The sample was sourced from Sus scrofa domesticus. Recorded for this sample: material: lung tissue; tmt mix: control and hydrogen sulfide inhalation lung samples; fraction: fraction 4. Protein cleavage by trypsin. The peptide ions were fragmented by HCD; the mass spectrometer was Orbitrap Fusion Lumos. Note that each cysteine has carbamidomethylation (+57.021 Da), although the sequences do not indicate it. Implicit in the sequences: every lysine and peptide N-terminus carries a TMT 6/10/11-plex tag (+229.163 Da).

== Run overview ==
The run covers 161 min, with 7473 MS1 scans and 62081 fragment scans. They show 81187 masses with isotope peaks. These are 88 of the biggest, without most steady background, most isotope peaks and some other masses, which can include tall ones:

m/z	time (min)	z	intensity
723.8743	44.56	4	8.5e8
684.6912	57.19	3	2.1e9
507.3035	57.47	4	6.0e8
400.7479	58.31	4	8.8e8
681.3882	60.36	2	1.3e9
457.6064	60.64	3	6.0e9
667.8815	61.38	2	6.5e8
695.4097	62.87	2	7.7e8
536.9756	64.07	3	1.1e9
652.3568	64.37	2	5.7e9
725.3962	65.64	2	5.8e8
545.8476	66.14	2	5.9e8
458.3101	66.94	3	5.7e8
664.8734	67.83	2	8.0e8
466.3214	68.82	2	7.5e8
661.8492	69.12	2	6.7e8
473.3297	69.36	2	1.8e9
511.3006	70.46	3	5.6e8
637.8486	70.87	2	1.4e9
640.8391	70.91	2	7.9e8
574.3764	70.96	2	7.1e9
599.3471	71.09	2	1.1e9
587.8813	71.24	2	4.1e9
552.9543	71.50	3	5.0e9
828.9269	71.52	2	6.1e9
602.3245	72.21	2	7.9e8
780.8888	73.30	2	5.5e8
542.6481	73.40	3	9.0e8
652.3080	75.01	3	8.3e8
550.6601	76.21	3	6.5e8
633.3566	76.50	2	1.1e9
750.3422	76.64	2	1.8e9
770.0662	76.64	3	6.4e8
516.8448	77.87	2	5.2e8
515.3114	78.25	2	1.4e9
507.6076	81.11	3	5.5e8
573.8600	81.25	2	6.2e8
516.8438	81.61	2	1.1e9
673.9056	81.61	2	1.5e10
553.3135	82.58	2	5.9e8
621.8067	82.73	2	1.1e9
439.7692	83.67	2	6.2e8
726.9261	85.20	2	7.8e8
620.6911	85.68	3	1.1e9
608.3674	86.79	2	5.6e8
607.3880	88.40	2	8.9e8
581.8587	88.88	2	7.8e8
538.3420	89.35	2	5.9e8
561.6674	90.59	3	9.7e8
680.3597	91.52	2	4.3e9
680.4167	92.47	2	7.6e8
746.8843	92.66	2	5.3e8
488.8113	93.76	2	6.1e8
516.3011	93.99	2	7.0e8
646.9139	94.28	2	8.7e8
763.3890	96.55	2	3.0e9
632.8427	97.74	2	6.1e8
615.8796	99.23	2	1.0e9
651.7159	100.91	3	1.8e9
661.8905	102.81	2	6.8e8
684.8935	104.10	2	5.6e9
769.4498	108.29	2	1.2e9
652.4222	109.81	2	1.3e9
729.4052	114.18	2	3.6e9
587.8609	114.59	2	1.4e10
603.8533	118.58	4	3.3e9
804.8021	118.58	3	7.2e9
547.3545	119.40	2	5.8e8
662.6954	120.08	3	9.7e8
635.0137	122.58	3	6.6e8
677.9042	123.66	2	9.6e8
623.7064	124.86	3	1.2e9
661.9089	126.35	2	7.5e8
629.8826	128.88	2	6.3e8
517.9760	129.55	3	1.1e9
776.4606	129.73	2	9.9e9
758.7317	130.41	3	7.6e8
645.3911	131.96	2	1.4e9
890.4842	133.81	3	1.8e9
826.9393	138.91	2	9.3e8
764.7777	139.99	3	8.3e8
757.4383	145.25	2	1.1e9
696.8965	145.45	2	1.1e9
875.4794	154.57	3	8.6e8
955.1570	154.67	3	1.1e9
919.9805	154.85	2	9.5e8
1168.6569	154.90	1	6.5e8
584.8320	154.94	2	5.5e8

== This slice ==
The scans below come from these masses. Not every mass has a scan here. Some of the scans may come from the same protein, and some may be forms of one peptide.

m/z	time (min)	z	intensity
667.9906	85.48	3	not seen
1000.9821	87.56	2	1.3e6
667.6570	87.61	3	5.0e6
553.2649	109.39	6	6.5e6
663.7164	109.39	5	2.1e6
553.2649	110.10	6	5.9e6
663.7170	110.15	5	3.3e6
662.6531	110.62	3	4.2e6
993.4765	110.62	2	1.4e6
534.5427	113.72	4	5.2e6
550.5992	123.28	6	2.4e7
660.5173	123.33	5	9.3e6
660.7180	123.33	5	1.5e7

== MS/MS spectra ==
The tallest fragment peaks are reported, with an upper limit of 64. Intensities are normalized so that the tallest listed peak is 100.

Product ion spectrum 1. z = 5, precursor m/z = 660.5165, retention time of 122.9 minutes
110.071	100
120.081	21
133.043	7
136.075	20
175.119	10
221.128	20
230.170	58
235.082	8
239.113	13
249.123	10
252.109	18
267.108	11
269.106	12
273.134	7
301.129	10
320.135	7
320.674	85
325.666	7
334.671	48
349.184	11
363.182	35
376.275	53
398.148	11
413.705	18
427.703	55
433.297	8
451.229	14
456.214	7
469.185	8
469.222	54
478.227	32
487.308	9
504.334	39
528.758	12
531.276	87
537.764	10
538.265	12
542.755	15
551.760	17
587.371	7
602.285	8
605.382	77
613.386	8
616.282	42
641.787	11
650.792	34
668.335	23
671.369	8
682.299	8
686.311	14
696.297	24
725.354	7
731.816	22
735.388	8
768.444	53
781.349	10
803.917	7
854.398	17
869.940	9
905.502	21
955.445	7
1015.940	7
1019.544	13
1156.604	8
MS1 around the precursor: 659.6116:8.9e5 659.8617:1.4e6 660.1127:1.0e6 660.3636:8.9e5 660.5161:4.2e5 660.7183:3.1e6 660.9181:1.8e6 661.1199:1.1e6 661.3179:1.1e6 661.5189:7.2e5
Best hit: WDHGETFECAVMHEALHNHYTQK
Certainty: very high, 99%
From: a variant or close relative of IgG heavy chain (IGHG, L8B0V6)
Peak labels: 110.071 immonium H; 531.276 b2+; 605.382 y3+; 230.170 intact tag; 427.703 b5++; 469.222 b6-H2O++; 376.275 y1+; 768.444 y4+; 334.671 b3++; 616.282 b8++; 504.334 y2+; 363.182 b4++; 478.227 b6++; 696.297 b9++; 668.335 b3+; 731.816 b10++; 905.502 y5+; 120.081 immonium F; 221.128 internal-TF-CO; 136.075 immonium Y; 252.109 internal-HN; 854.398 b5+; 551.760 b7++; 542.755 b7-H2O++; 451.229 internal-HEAL; 1019.544 y6+; 239.113 internal-HE-CO; 269.106 internal-MH; 267.108 internal-HE; 398.148 internal-MHE; 781.349 b11++; 301.129 internal-HY; 249.123 internal-TF; 487.308 y2-NH3+; 735.388 y10++; 1156.604 y7+; 469.185 internal-MHEA; 955.445 b6+; 803.917 y11++; 133.043 immonium C(cam); 273.134 internal-HY-CO; 587.371 y3-H2O+; 325.666 b3-H2O++; 725.354 b4+

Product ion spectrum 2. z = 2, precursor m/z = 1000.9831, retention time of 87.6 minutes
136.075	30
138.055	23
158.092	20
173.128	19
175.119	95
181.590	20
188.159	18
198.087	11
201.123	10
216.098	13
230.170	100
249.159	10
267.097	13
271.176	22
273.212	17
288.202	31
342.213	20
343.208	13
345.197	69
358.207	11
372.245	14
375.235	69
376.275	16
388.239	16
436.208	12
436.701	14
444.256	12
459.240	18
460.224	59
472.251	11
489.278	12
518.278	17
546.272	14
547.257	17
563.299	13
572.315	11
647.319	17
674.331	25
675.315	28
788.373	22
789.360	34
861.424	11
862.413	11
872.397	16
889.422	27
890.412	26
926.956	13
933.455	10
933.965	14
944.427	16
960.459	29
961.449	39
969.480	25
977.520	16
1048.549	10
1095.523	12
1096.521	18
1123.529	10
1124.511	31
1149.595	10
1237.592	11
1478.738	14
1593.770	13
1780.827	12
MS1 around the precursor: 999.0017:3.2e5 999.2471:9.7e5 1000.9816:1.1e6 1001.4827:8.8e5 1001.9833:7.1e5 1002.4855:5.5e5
Best hit: DDSQNTAYLQM(+15.99)NSLR
Certainty: low, 60%
Also possible: DNSENTAYLQM(+15.99)NSLR [very low, 20%]; DN(+0.98)SQNTAYLQM(+15.99)NSLR [very low, 5%]; another sequence or form [very low, 15%]
Different peptides fit this precursor.
Peak labels (first sequence): 230.170 intact tag; 175.119 y1+; 345.197 b1+; 375.235 y3+; 460.224 b2+; 961.449 b7+; 789.360 b5+; 288.202 y2+; 1124.511 b8+; 136.075 immonium Y; 675.315 b4+; 890.412 b6+; 271.176 y2-NH3+; 158.092 y1-NH3+; 173.128 internal-SL-CO; 547.257 b3+; 647.319 a4+; 872.397 b6-H2O+; 216.098 internal-SQ; 489.278 y4+; 358.207 y3-NH3+; 572.315 y5-CH4SO+; 198.087 internal-SQ-H2O; 472.251 y4-NH3+; 1237.592 b9+; 862.413 a6+; 201.123 internal-SL

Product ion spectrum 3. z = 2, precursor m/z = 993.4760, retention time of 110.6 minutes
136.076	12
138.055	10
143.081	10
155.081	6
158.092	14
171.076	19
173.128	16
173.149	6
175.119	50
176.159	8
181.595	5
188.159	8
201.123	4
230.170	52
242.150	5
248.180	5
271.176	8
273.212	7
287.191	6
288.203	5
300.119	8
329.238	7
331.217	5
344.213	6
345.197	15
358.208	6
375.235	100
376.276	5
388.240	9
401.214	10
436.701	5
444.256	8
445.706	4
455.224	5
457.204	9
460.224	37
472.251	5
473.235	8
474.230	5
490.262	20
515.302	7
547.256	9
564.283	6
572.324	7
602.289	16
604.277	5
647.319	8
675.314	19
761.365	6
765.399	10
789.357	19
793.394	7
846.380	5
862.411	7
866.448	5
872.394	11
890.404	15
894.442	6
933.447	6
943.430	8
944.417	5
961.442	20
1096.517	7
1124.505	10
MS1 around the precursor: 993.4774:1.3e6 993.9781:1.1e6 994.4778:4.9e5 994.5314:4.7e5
Best hit: DDSQNTAYLQMDSLR
Certainty: very high, 99%
From: a variant or close relative of IgG heavy chain (IGHG, L8B0V6)
Peak labels: 375.235 y3+; 230.170 intact tag; 175.119 y1+; 460.224 b2+; 961.442 b7+; 490.262 y4+; 675.314 b4+; 789.357 b5+; 173.128 internal-SL-CO; 345.197 b1+; 890.404 b6+; 158.092 y1-NH3+; 136.076 immonium Y; 872.394 b6-H2O+; 1124.505 b8+; 547.256 b3+; 647.319 y11-H2O++; 473.235 y4-NH3+; 943.430 b7-H2O+; 271.176 y2-NH3+; 1096.517 a8+; 862.411 a6+; 933.447 a7+; 761.365 a5+; 358.208 y3-NH3+; 242.150 internal-LQ; 604.277 y5-NH3+; 288.203 y2+; 944.417 b7-NH3+; 472.251 y4-H2O+; 201.123 internal-SL

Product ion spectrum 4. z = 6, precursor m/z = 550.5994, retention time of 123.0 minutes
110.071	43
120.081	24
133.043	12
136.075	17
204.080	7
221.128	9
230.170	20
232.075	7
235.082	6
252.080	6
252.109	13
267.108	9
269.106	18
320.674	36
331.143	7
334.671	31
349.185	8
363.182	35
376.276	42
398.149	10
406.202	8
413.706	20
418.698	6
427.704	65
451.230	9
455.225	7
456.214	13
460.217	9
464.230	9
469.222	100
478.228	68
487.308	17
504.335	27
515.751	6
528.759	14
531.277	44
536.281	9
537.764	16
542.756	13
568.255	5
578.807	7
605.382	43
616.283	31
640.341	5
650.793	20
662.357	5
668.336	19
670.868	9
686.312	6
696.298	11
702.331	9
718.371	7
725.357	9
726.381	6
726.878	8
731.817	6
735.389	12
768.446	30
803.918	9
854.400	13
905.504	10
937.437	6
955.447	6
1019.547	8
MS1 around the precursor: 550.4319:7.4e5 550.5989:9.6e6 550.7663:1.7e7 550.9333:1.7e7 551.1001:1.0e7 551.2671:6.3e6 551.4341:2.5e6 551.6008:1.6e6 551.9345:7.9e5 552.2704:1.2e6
The same neutral mass as scan 1, in a different charge state and at about the same time. Shared peaks include scan 1's y1+, y2+, y3+, y4+, y5+, y6+, y10++ and y11++.
Best hit: WDHGETFECAVMHEALHNHYTQK
Certainty: very high, 99%
From: a variant or close relative of IgG heavy chain (IGHG, L8B0V6)
Peak labels: 469.222 b6-H2O++; 478.228 b6++; 427.704 b5++; 531.277 b2+; 110.071 immonium H; 605.382 y3+; 376.276 y1+; 363.182 b4++; 616.283 b8++; 334.671 b3++; 768.446 y4+; 504.335 y2+; 120.081 immonium F; 230.170 intact tag; 668.336 b3+; 269.106 internal-MH; 487.308 y2-NH3+; 136.075 immonium Y; 252.109 internal-HN; 854.400 b5+; 542.756 b7-H2O++; 735.389 y10++; 133.043 immonium C(cam); 696.298 b9++; 398.149 internal-MHE; 905.504 y5+; 536.281 y11+++; 267.108 internal-HE; 670.868 y9++; 451.230 internal-HEAL; 725.357 b4+; 803.918 y11++; 1019.547 y6+; 726.878 y10-NH3++; 331.143 internal-CAV; 204.080 internal-CA-CO; 232.075 internal-CA; 578.807 y7++; 937.437 b6-H2O+; 731.817 b10++; 418.698 b5-H2O++; 955.447 b6+; 726.381 y10-H2O++; 640.341 a3+; 662.357 y9-NH3++

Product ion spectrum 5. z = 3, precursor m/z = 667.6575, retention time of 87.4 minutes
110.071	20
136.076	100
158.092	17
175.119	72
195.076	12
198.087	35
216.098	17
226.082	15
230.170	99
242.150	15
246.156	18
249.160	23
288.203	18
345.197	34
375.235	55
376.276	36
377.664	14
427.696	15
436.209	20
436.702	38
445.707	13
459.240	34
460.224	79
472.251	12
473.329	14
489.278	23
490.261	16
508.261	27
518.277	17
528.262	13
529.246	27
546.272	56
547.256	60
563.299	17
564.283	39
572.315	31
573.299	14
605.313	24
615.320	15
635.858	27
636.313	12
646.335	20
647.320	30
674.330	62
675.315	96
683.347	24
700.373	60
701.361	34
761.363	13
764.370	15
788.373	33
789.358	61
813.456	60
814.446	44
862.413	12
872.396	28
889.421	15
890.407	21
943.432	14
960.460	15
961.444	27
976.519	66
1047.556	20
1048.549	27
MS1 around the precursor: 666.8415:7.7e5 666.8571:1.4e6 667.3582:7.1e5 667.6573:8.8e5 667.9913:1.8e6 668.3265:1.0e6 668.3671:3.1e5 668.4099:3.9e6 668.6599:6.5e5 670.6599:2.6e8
Best hit: DNSQN(+0.98)TAYLQM(+15.99)NSLR
Certainty: very low, 30%
Also possible: DN(+0.98)SQNTAYLQM(+15.99)NSLR [very low, 30%]; DNSENTAYLQM(+15.99)NSLR [very low, 25%]; DDSQNTAYLQM(+15.99)NSLR [very low, 10%]
From: a variant or close relative of IgG heavy chain (IGHG, L8B0V6), if the peptide is right
Peak labels (first sequence): 136.076 immonium Y; 230.170 intact tag; 175.119 y1+; 976.519 y8-CH4SO+; 674.330 b4+; 789.358 b5+; 813.456 y7-CH4SO+; 700.373 y6-CH4SO+; 546.272 b3+; 375.235 y3+; 459.240 b2+; 345.197 b1+; 572.315 y5-CH4SO+; 872.396 b6-H2O+; 961.444 b7+; 529.246 b3-NH3+; 489.278 y4+; 890.407 b6+; 646.335 a4+; 1047.556 y9-CH4SO+; 288.203 y2+; 158.092 y1-NH3+; 518.277 a3+; 764.370 y6+; 943.432 b7-H2O+; 761.363 a5+; 528.262 b3-H2O+; 472.251 y4-NH3+; 862.413 a6+; 636.313 y5+

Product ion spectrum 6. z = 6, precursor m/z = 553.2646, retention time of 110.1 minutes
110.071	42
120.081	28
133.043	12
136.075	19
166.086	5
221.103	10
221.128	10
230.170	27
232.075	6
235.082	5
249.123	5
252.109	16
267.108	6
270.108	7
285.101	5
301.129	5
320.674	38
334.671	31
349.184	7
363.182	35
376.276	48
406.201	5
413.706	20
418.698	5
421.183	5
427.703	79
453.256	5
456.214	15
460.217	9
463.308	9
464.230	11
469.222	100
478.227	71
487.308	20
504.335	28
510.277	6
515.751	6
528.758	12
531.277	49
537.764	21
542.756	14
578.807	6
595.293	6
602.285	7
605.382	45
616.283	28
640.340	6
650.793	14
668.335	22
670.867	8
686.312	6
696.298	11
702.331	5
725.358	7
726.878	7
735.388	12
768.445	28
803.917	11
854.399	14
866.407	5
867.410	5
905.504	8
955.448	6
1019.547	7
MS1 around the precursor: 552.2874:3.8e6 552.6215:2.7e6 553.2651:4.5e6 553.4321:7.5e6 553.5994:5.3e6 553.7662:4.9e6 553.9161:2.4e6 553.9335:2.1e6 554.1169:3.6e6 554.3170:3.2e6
Compared with scan 4, this peptide measures about 15.99 Da heavier. The peaks in common include scan 4's y3+, y4+, y5+, y6+, y7++, y9++, y10++ and y11++.
Best hit: WDHGETFECAVM(+15.99)HEALHNHYTQK
Certainty: very high, 99%
From: a variant or close relative of IgG heavy chain (IGHG, L8B0V6)
Peak labels: 469.222 b6-H2O++; 427.703 b5++; 478.227 b6++; 531.277 b2+; 376.276 y1+; 605.382 y3+; 110.071 immonium H; 363.182 b4++; 334.671 b3++; 504.335 y2+; 768.445 y4+; 120.081 immonium F; 616.283 b8++; 230.170 intact tag; 668.335 b3+; 487.308 y2-NH3+; 136.075 immonium Y; 252.109 internal-HN; 854.399 b5+; 542.756 b7-H2O++; 735.388 y10++; 133.043 immonium C(cam); 696.298 b9++; 803.917 y11++; 221.128 internal-TF-CO; 670.867 y9++; 905.504 y5+; 726.878 y10-NH3++; 1019.547 y6+; 725.358 b4+; 267.108 internal-HE; 955.448 b6+; 640.340 a3+; 510.277 y6++; 578.807 y7++; 232.075 internal-CA; 249.123 internal-TF; 301.129 internal-HY; 418.698 b5-H2O++; 453.256 y5++; 285.101 internal-M(+15.99)H

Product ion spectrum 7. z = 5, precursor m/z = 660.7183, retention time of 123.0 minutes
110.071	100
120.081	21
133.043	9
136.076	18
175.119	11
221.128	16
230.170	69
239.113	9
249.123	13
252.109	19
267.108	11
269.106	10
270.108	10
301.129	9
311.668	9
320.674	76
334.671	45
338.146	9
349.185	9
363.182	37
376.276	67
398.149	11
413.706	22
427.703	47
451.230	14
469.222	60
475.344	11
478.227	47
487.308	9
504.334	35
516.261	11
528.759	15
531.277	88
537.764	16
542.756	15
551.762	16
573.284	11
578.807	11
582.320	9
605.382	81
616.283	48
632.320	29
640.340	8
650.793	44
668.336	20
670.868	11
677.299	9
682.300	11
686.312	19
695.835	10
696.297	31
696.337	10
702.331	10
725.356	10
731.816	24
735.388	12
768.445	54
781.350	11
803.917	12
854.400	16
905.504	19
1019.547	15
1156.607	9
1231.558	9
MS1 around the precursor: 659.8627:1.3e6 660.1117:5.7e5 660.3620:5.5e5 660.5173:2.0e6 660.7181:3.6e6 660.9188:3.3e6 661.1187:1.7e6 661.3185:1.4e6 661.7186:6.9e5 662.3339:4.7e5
Best hit: WDHGETFECAVMHEALHNHYTQK at M+1
Certainty: very high, 99%
From: a variant or close relative of IgG heavy chain (IGHG, L8B0V6)
Peak labels: 110.071 immonium H; 531.277 b2+; 605.382 y3+; 230.170 intact tag; 376.276 y1+; 469.222 b6-H2O++; 768.445 y4+; 616.283 b8++; 427.703 b5++; 478.227 b6++; 334.671 b3++; 363.182 b4++; 504.334 y2+; 696.297 b9++; 731.816 b10++; 120.081 immonium F; 668.336 b3+; 905.504 y5+; 252.109 internal-HN; 136.076 immonium Y; 221.128 internal-TF-CO; 854.400 b5+; 551.762 b7++; 542.756 b7-H2O++; 1019.547 y6+; 451.230 internal-HEAL; 249.123 internal-TF; 735.388 y10++; 803.917 y11++; 398.149 internal-MHE; 267.108 internal-HE; 781.350 b11++; 670.868 y9++; 578.807 y7++; 725.356 b4+; 269.106 internal-MH; 1156.607 y7+; 239.113 internal-HE-CO; 677.299 b15+++; 338.146 internal-HEA; 301.129 internal-HY; 133.043 immonium C(cam); 487.308 y2-NH3+; 1231.558 b8+; 640.340 a3+

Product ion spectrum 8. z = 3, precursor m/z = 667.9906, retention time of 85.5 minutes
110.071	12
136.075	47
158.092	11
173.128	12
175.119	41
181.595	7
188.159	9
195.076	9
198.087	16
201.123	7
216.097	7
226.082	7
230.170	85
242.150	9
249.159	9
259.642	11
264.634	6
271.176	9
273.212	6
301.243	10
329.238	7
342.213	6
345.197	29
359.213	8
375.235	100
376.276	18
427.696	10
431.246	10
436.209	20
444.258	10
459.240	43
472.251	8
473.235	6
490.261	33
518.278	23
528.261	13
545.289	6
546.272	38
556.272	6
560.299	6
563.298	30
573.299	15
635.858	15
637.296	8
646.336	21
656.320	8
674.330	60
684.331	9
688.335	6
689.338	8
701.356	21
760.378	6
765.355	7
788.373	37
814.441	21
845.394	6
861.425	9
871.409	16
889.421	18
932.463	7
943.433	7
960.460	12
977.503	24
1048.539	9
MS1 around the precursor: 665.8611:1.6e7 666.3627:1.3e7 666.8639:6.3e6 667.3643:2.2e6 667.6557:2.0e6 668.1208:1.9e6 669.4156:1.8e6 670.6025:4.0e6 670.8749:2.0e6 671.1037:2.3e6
Best hit: DNSQNTAYLQM(+15.99)N(+0.98)SLR at M+1
Certainty: high, 90%
From: a variant or close relative of IgG heavy chain (IGHG, L8B0V6)
Peak labels: 375.235 y3+; 230.170 intact tag; 674.330 b4+; 136.075 immonium Y; 459.240 b2+; 175.119 y1+; 546.272 b3+; 788.373 b5+; 490.261 y4+; 345.197 b1+; 977.503 y8-CH4SO+; 518.278 a3+; 646.336 a4+; 701.356 y6-CH4SO+; 814.441 y7-CH4SO+; 889.421 b6+; 871.409 b6-H2O+; 198.087 internal-SQ-H2O; 573.299 y5-CH4SO+; 528.261 b3-H2O+; 960.460 b7+; 173.128 internal-SL-CO; 158.092 y1-NH3+; 431.246 a2+; 242.150 internal-LQ; 861.425 a6+; 1048.539 y9-CH4SO+; 271.176 y2-NH3+; 637.296 y5+; 656.320 b4-H2O+; 472.251 y4-H2O+; 216.097 internal-SQ; 201.123 internal-SL; 943.433 b7-NH3+; 765.355 y6+; 932.463 a7+; 760.378 a5+; 473.235 y4-NH3+

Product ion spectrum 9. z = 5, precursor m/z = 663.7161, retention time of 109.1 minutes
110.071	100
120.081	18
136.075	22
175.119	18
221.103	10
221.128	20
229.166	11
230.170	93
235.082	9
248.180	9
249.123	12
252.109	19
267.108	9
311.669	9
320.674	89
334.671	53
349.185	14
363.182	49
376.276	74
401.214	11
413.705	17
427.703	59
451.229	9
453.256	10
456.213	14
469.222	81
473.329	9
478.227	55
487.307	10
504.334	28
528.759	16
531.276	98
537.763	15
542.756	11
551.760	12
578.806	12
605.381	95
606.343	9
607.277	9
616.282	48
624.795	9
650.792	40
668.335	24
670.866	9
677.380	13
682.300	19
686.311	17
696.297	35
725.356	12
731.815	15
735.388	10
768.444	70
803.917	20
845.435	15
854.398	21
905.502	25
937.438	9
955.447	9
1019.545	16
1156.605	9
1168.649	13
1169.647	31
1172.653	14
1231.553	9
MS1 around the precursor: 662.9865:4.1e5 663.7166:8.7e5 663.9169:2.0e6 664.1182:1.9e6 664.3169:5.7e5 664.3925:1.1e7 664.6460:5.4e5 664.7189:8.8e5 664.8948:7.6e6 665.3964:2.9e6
The same neutral mass as scan 6, in a different charge state. The peaks in common include that scan's y4+, y5+, y5++, y6+, y7++, y9++, y10++ and y11++.
Best hit: WDHGETFECAVM(+15.99)HEALHNHYTQK
Certainty: very high, 99%
From: a variant or close relative of IgG heavy chain (IGHG, L8B0V6)
Peak labels: 110.071 immonium H; 531.276 b2+; 605.381 y3+; 230.170 intact tag; 469.222 b6-H2O++; 376.276 y1+; 768.444 y4+; 427.703 b5++; 478.227 b6++; 334.671 b3++; 363.182 b4++; 616.282 b8++; 696.297 b9++; 504.334 y2+; 905.502 y5+; 668.335 b3+; 136.075 immonium Y; 854.398 b5+; 803.917 y11++; 221.128 internal-TF-CO; 252.109 internal-HN; 120.081 immonium F; 1019.545 y6+; 731.815 b10++; 578.806 y7++; 725.356 b4+; 551.760 b7++; 249.123 internal-TF; 542.756 b7-H2O++; 735.388 y10++; 487.307 y2-NH3+; 453.256 y5++; 670.866 y9++; 267.108 internal-HE; 451.229 internal-HEAL; 1231.553 b8+; 607.277 b8-H2O++; 1156.605 y7+; 937.438 b6-H2O+; 955.447 b6+

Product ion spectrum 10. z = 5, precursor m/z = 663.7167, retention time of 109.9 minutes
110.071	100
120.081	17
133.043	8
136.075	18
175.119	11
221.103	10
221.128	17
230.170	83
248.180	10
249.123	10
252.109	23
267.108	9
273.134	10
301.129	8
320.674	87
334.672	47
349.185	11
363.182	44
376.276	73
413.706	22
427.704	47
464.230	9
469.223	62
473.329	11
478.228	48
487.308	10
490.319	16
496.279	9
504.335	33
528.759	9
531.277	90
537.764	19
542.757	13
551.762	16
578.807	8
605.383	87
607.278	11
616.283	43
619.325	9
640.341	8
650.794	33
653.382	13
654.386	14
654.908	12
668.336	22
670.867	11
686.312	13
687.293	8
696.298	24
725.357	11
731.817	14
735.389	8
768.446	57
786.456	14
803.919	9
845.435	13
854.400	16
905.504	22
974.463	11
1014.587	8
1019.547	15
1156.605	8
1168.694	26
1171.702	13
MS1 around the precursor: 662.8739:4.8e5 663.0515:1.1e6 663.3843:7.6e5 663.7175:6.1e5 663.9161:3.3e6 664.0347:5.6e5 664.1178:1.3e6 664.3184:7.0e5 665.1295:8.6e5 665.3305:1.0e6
The same precursor as scan 9. Recurring here: that scan's y4+, y5+, y6+, y7+, y7++, y9++, y10++ and y11++.
Best hit: WDHGETFECAVM(+15.99)HEALHNHYTQK
Certainty: very high, 99%
From: a variant or close relative of IgG heavy chain (IGHG, L8B0V6)
Peak labels: 110.071 immonium H; 531.277 b2+; 605.383 y3+; 230.170 intact tag; 376.276 y1+; 469.223 b6-H2O++; 768.446 y4+; 478.228 b6++; 334.672 b3++; 427.704 b5++; 363.182 b4++; 616.283 b8++; 504.335 y2+; 696.298 b9++; 252.109 internal-HN; 668.336 b3+; 905.504 y5+; 136.075 immonium Y; 120.081 immonium F; 221.128 internal-TF-CO; 854.400 b5+; 551.762 b7++; 1019.547 y6+; 731.817 b10++; 542.757 b7-H2O++; 725.357 b4+; 607.278 b8-H2O++; 670.867 y9++; 487.308 y2-NH3+; 249.123 internal-TF; 273.134 internal-HY-CO; 803.919 y11++; 267.108 internal-HE; 640.341 a3+; 578.807 y7++; 735.389 y10++; 301.129 internal-HY; 687.293 b9-H2O++; 133.043 immonium C(cam); 1156.605 y7+

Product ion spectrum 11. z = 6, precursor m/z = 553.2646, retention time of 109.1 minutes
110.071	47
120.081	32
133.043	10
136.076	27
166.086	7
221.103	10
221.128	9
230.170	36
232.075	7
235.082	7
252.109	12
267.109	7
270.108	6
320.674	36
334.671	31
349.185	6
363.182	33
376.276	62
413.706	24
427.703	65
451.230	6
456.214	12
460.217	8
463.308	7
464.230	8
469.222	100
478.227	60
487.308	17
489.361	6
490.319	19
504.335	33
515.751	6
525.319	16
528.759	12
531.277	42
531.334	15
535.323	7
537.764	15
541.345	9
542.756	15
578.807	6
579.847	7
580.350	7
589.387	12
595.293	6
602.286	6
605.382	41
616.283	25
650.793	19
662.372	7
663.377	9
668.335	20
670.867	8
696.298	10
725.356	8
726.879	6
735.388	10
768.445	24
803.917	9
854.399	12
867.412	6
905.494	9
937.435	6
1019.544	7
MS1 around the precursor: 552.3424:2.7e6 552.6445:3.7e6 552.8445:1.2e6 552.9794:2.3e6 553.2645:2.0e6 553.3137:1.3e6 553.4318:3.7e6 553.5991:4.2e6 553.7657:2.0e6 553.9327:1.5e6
Same precursor as scan 6. Recurring here: scan 6's y2+, y3+, y4+, y6+, y7++, y9++, y10++ and y11++.
Best hit: WDHGETFECAVM(+15.99)HEALHNHYTQK
Certainty: very high, 99%
From: a variant or close relative of IgG heavy chain (IGHG, L8B0V6)
Peak labels: 469.222 b6-H2O++; 427.703 b5++; 376.276 y1+; 478.227 b6++; 110.071 immonium H; 531.277 b2+; 605.382 y3+; 230.170 intact tag; 363.182 b4++; 504.335 y2+; 120.081 immonium F; 334.671 b3++; 136.076 immonium Y; 616.283 b8++; 768.445 y4+; 668.335 b3+; 487.308 y2-NH3+; 542.756 b7-H2O++; 854.399 b5+; 252.109 internal-HN; 696.298 b9++; 133.043 immonium C(cam); 735.388 y10++; 803.917 y11++; 670.867 y9++; 725.356 b4+; 267.109 internal-HE; 232.075 internal-CA; 1019.544 y6+; 937.435 b6-H2O+; 726.879 y10-NH3++; 451.230 internal-HEAL; 578.807 y7++

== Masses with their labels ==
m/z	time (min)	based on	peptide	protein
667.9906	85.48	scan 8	DNSQNTAYLQM(+15.99)N(+0.98)SLR at M+1	a variant or close relative of IGHG
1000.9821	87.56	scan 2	DDSQNTAYLQM(+15.99)NSLR (uncertain)	-
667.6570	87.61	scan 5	DNSQN(+0.98)TAYLQM(+15.99)NSLR (only a guess)	a variant or close relative of IGHG, if the peptide is right
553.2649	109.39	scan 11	WDHGETFECAVM(+15.99)HEALHNHYTQK	a variant or close relative of IGHG
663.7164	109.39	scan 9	WDHGETFECAVM(+15.99)HEALHNHYTQK	a variant or close relative of IGHG
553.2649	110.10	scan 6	WDHGETFECAVM(+15.99)HEALHNHYTQK	a variant or close relative of IGHG
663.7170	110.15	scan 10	WDHGETFECAVM(+15.99)HEALHNHYTQK	a variant or close relative of IGHG
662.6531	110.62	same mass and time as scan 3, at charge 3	DDSQNTAYLQMDSLR	a variant or close relative of IGHG
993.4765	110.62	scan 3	DDSQNTAYLQMDSLR	a variant or close relative of IGHG
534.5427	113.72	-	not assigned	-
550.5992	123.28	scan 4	WDHGETFECAVMHEALHNHYTQK	a variant or close relative of IGHG
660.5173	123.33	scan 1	WDHGETFECAVMHEALHNHYTQK	a variant or close relative of IGHG
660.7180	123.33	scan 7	WDHGETFECAVMHEALHNHYTQK at M+1	a variant or close relative of IGHG

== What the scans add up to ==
- Scans 1, 3, 4, 6, 7, 8, 9, 10 and 11: 3 peptides of IgG heavy chain (IGHG, L8B0V6) or of its close relatives. Scan 5 may belong here too.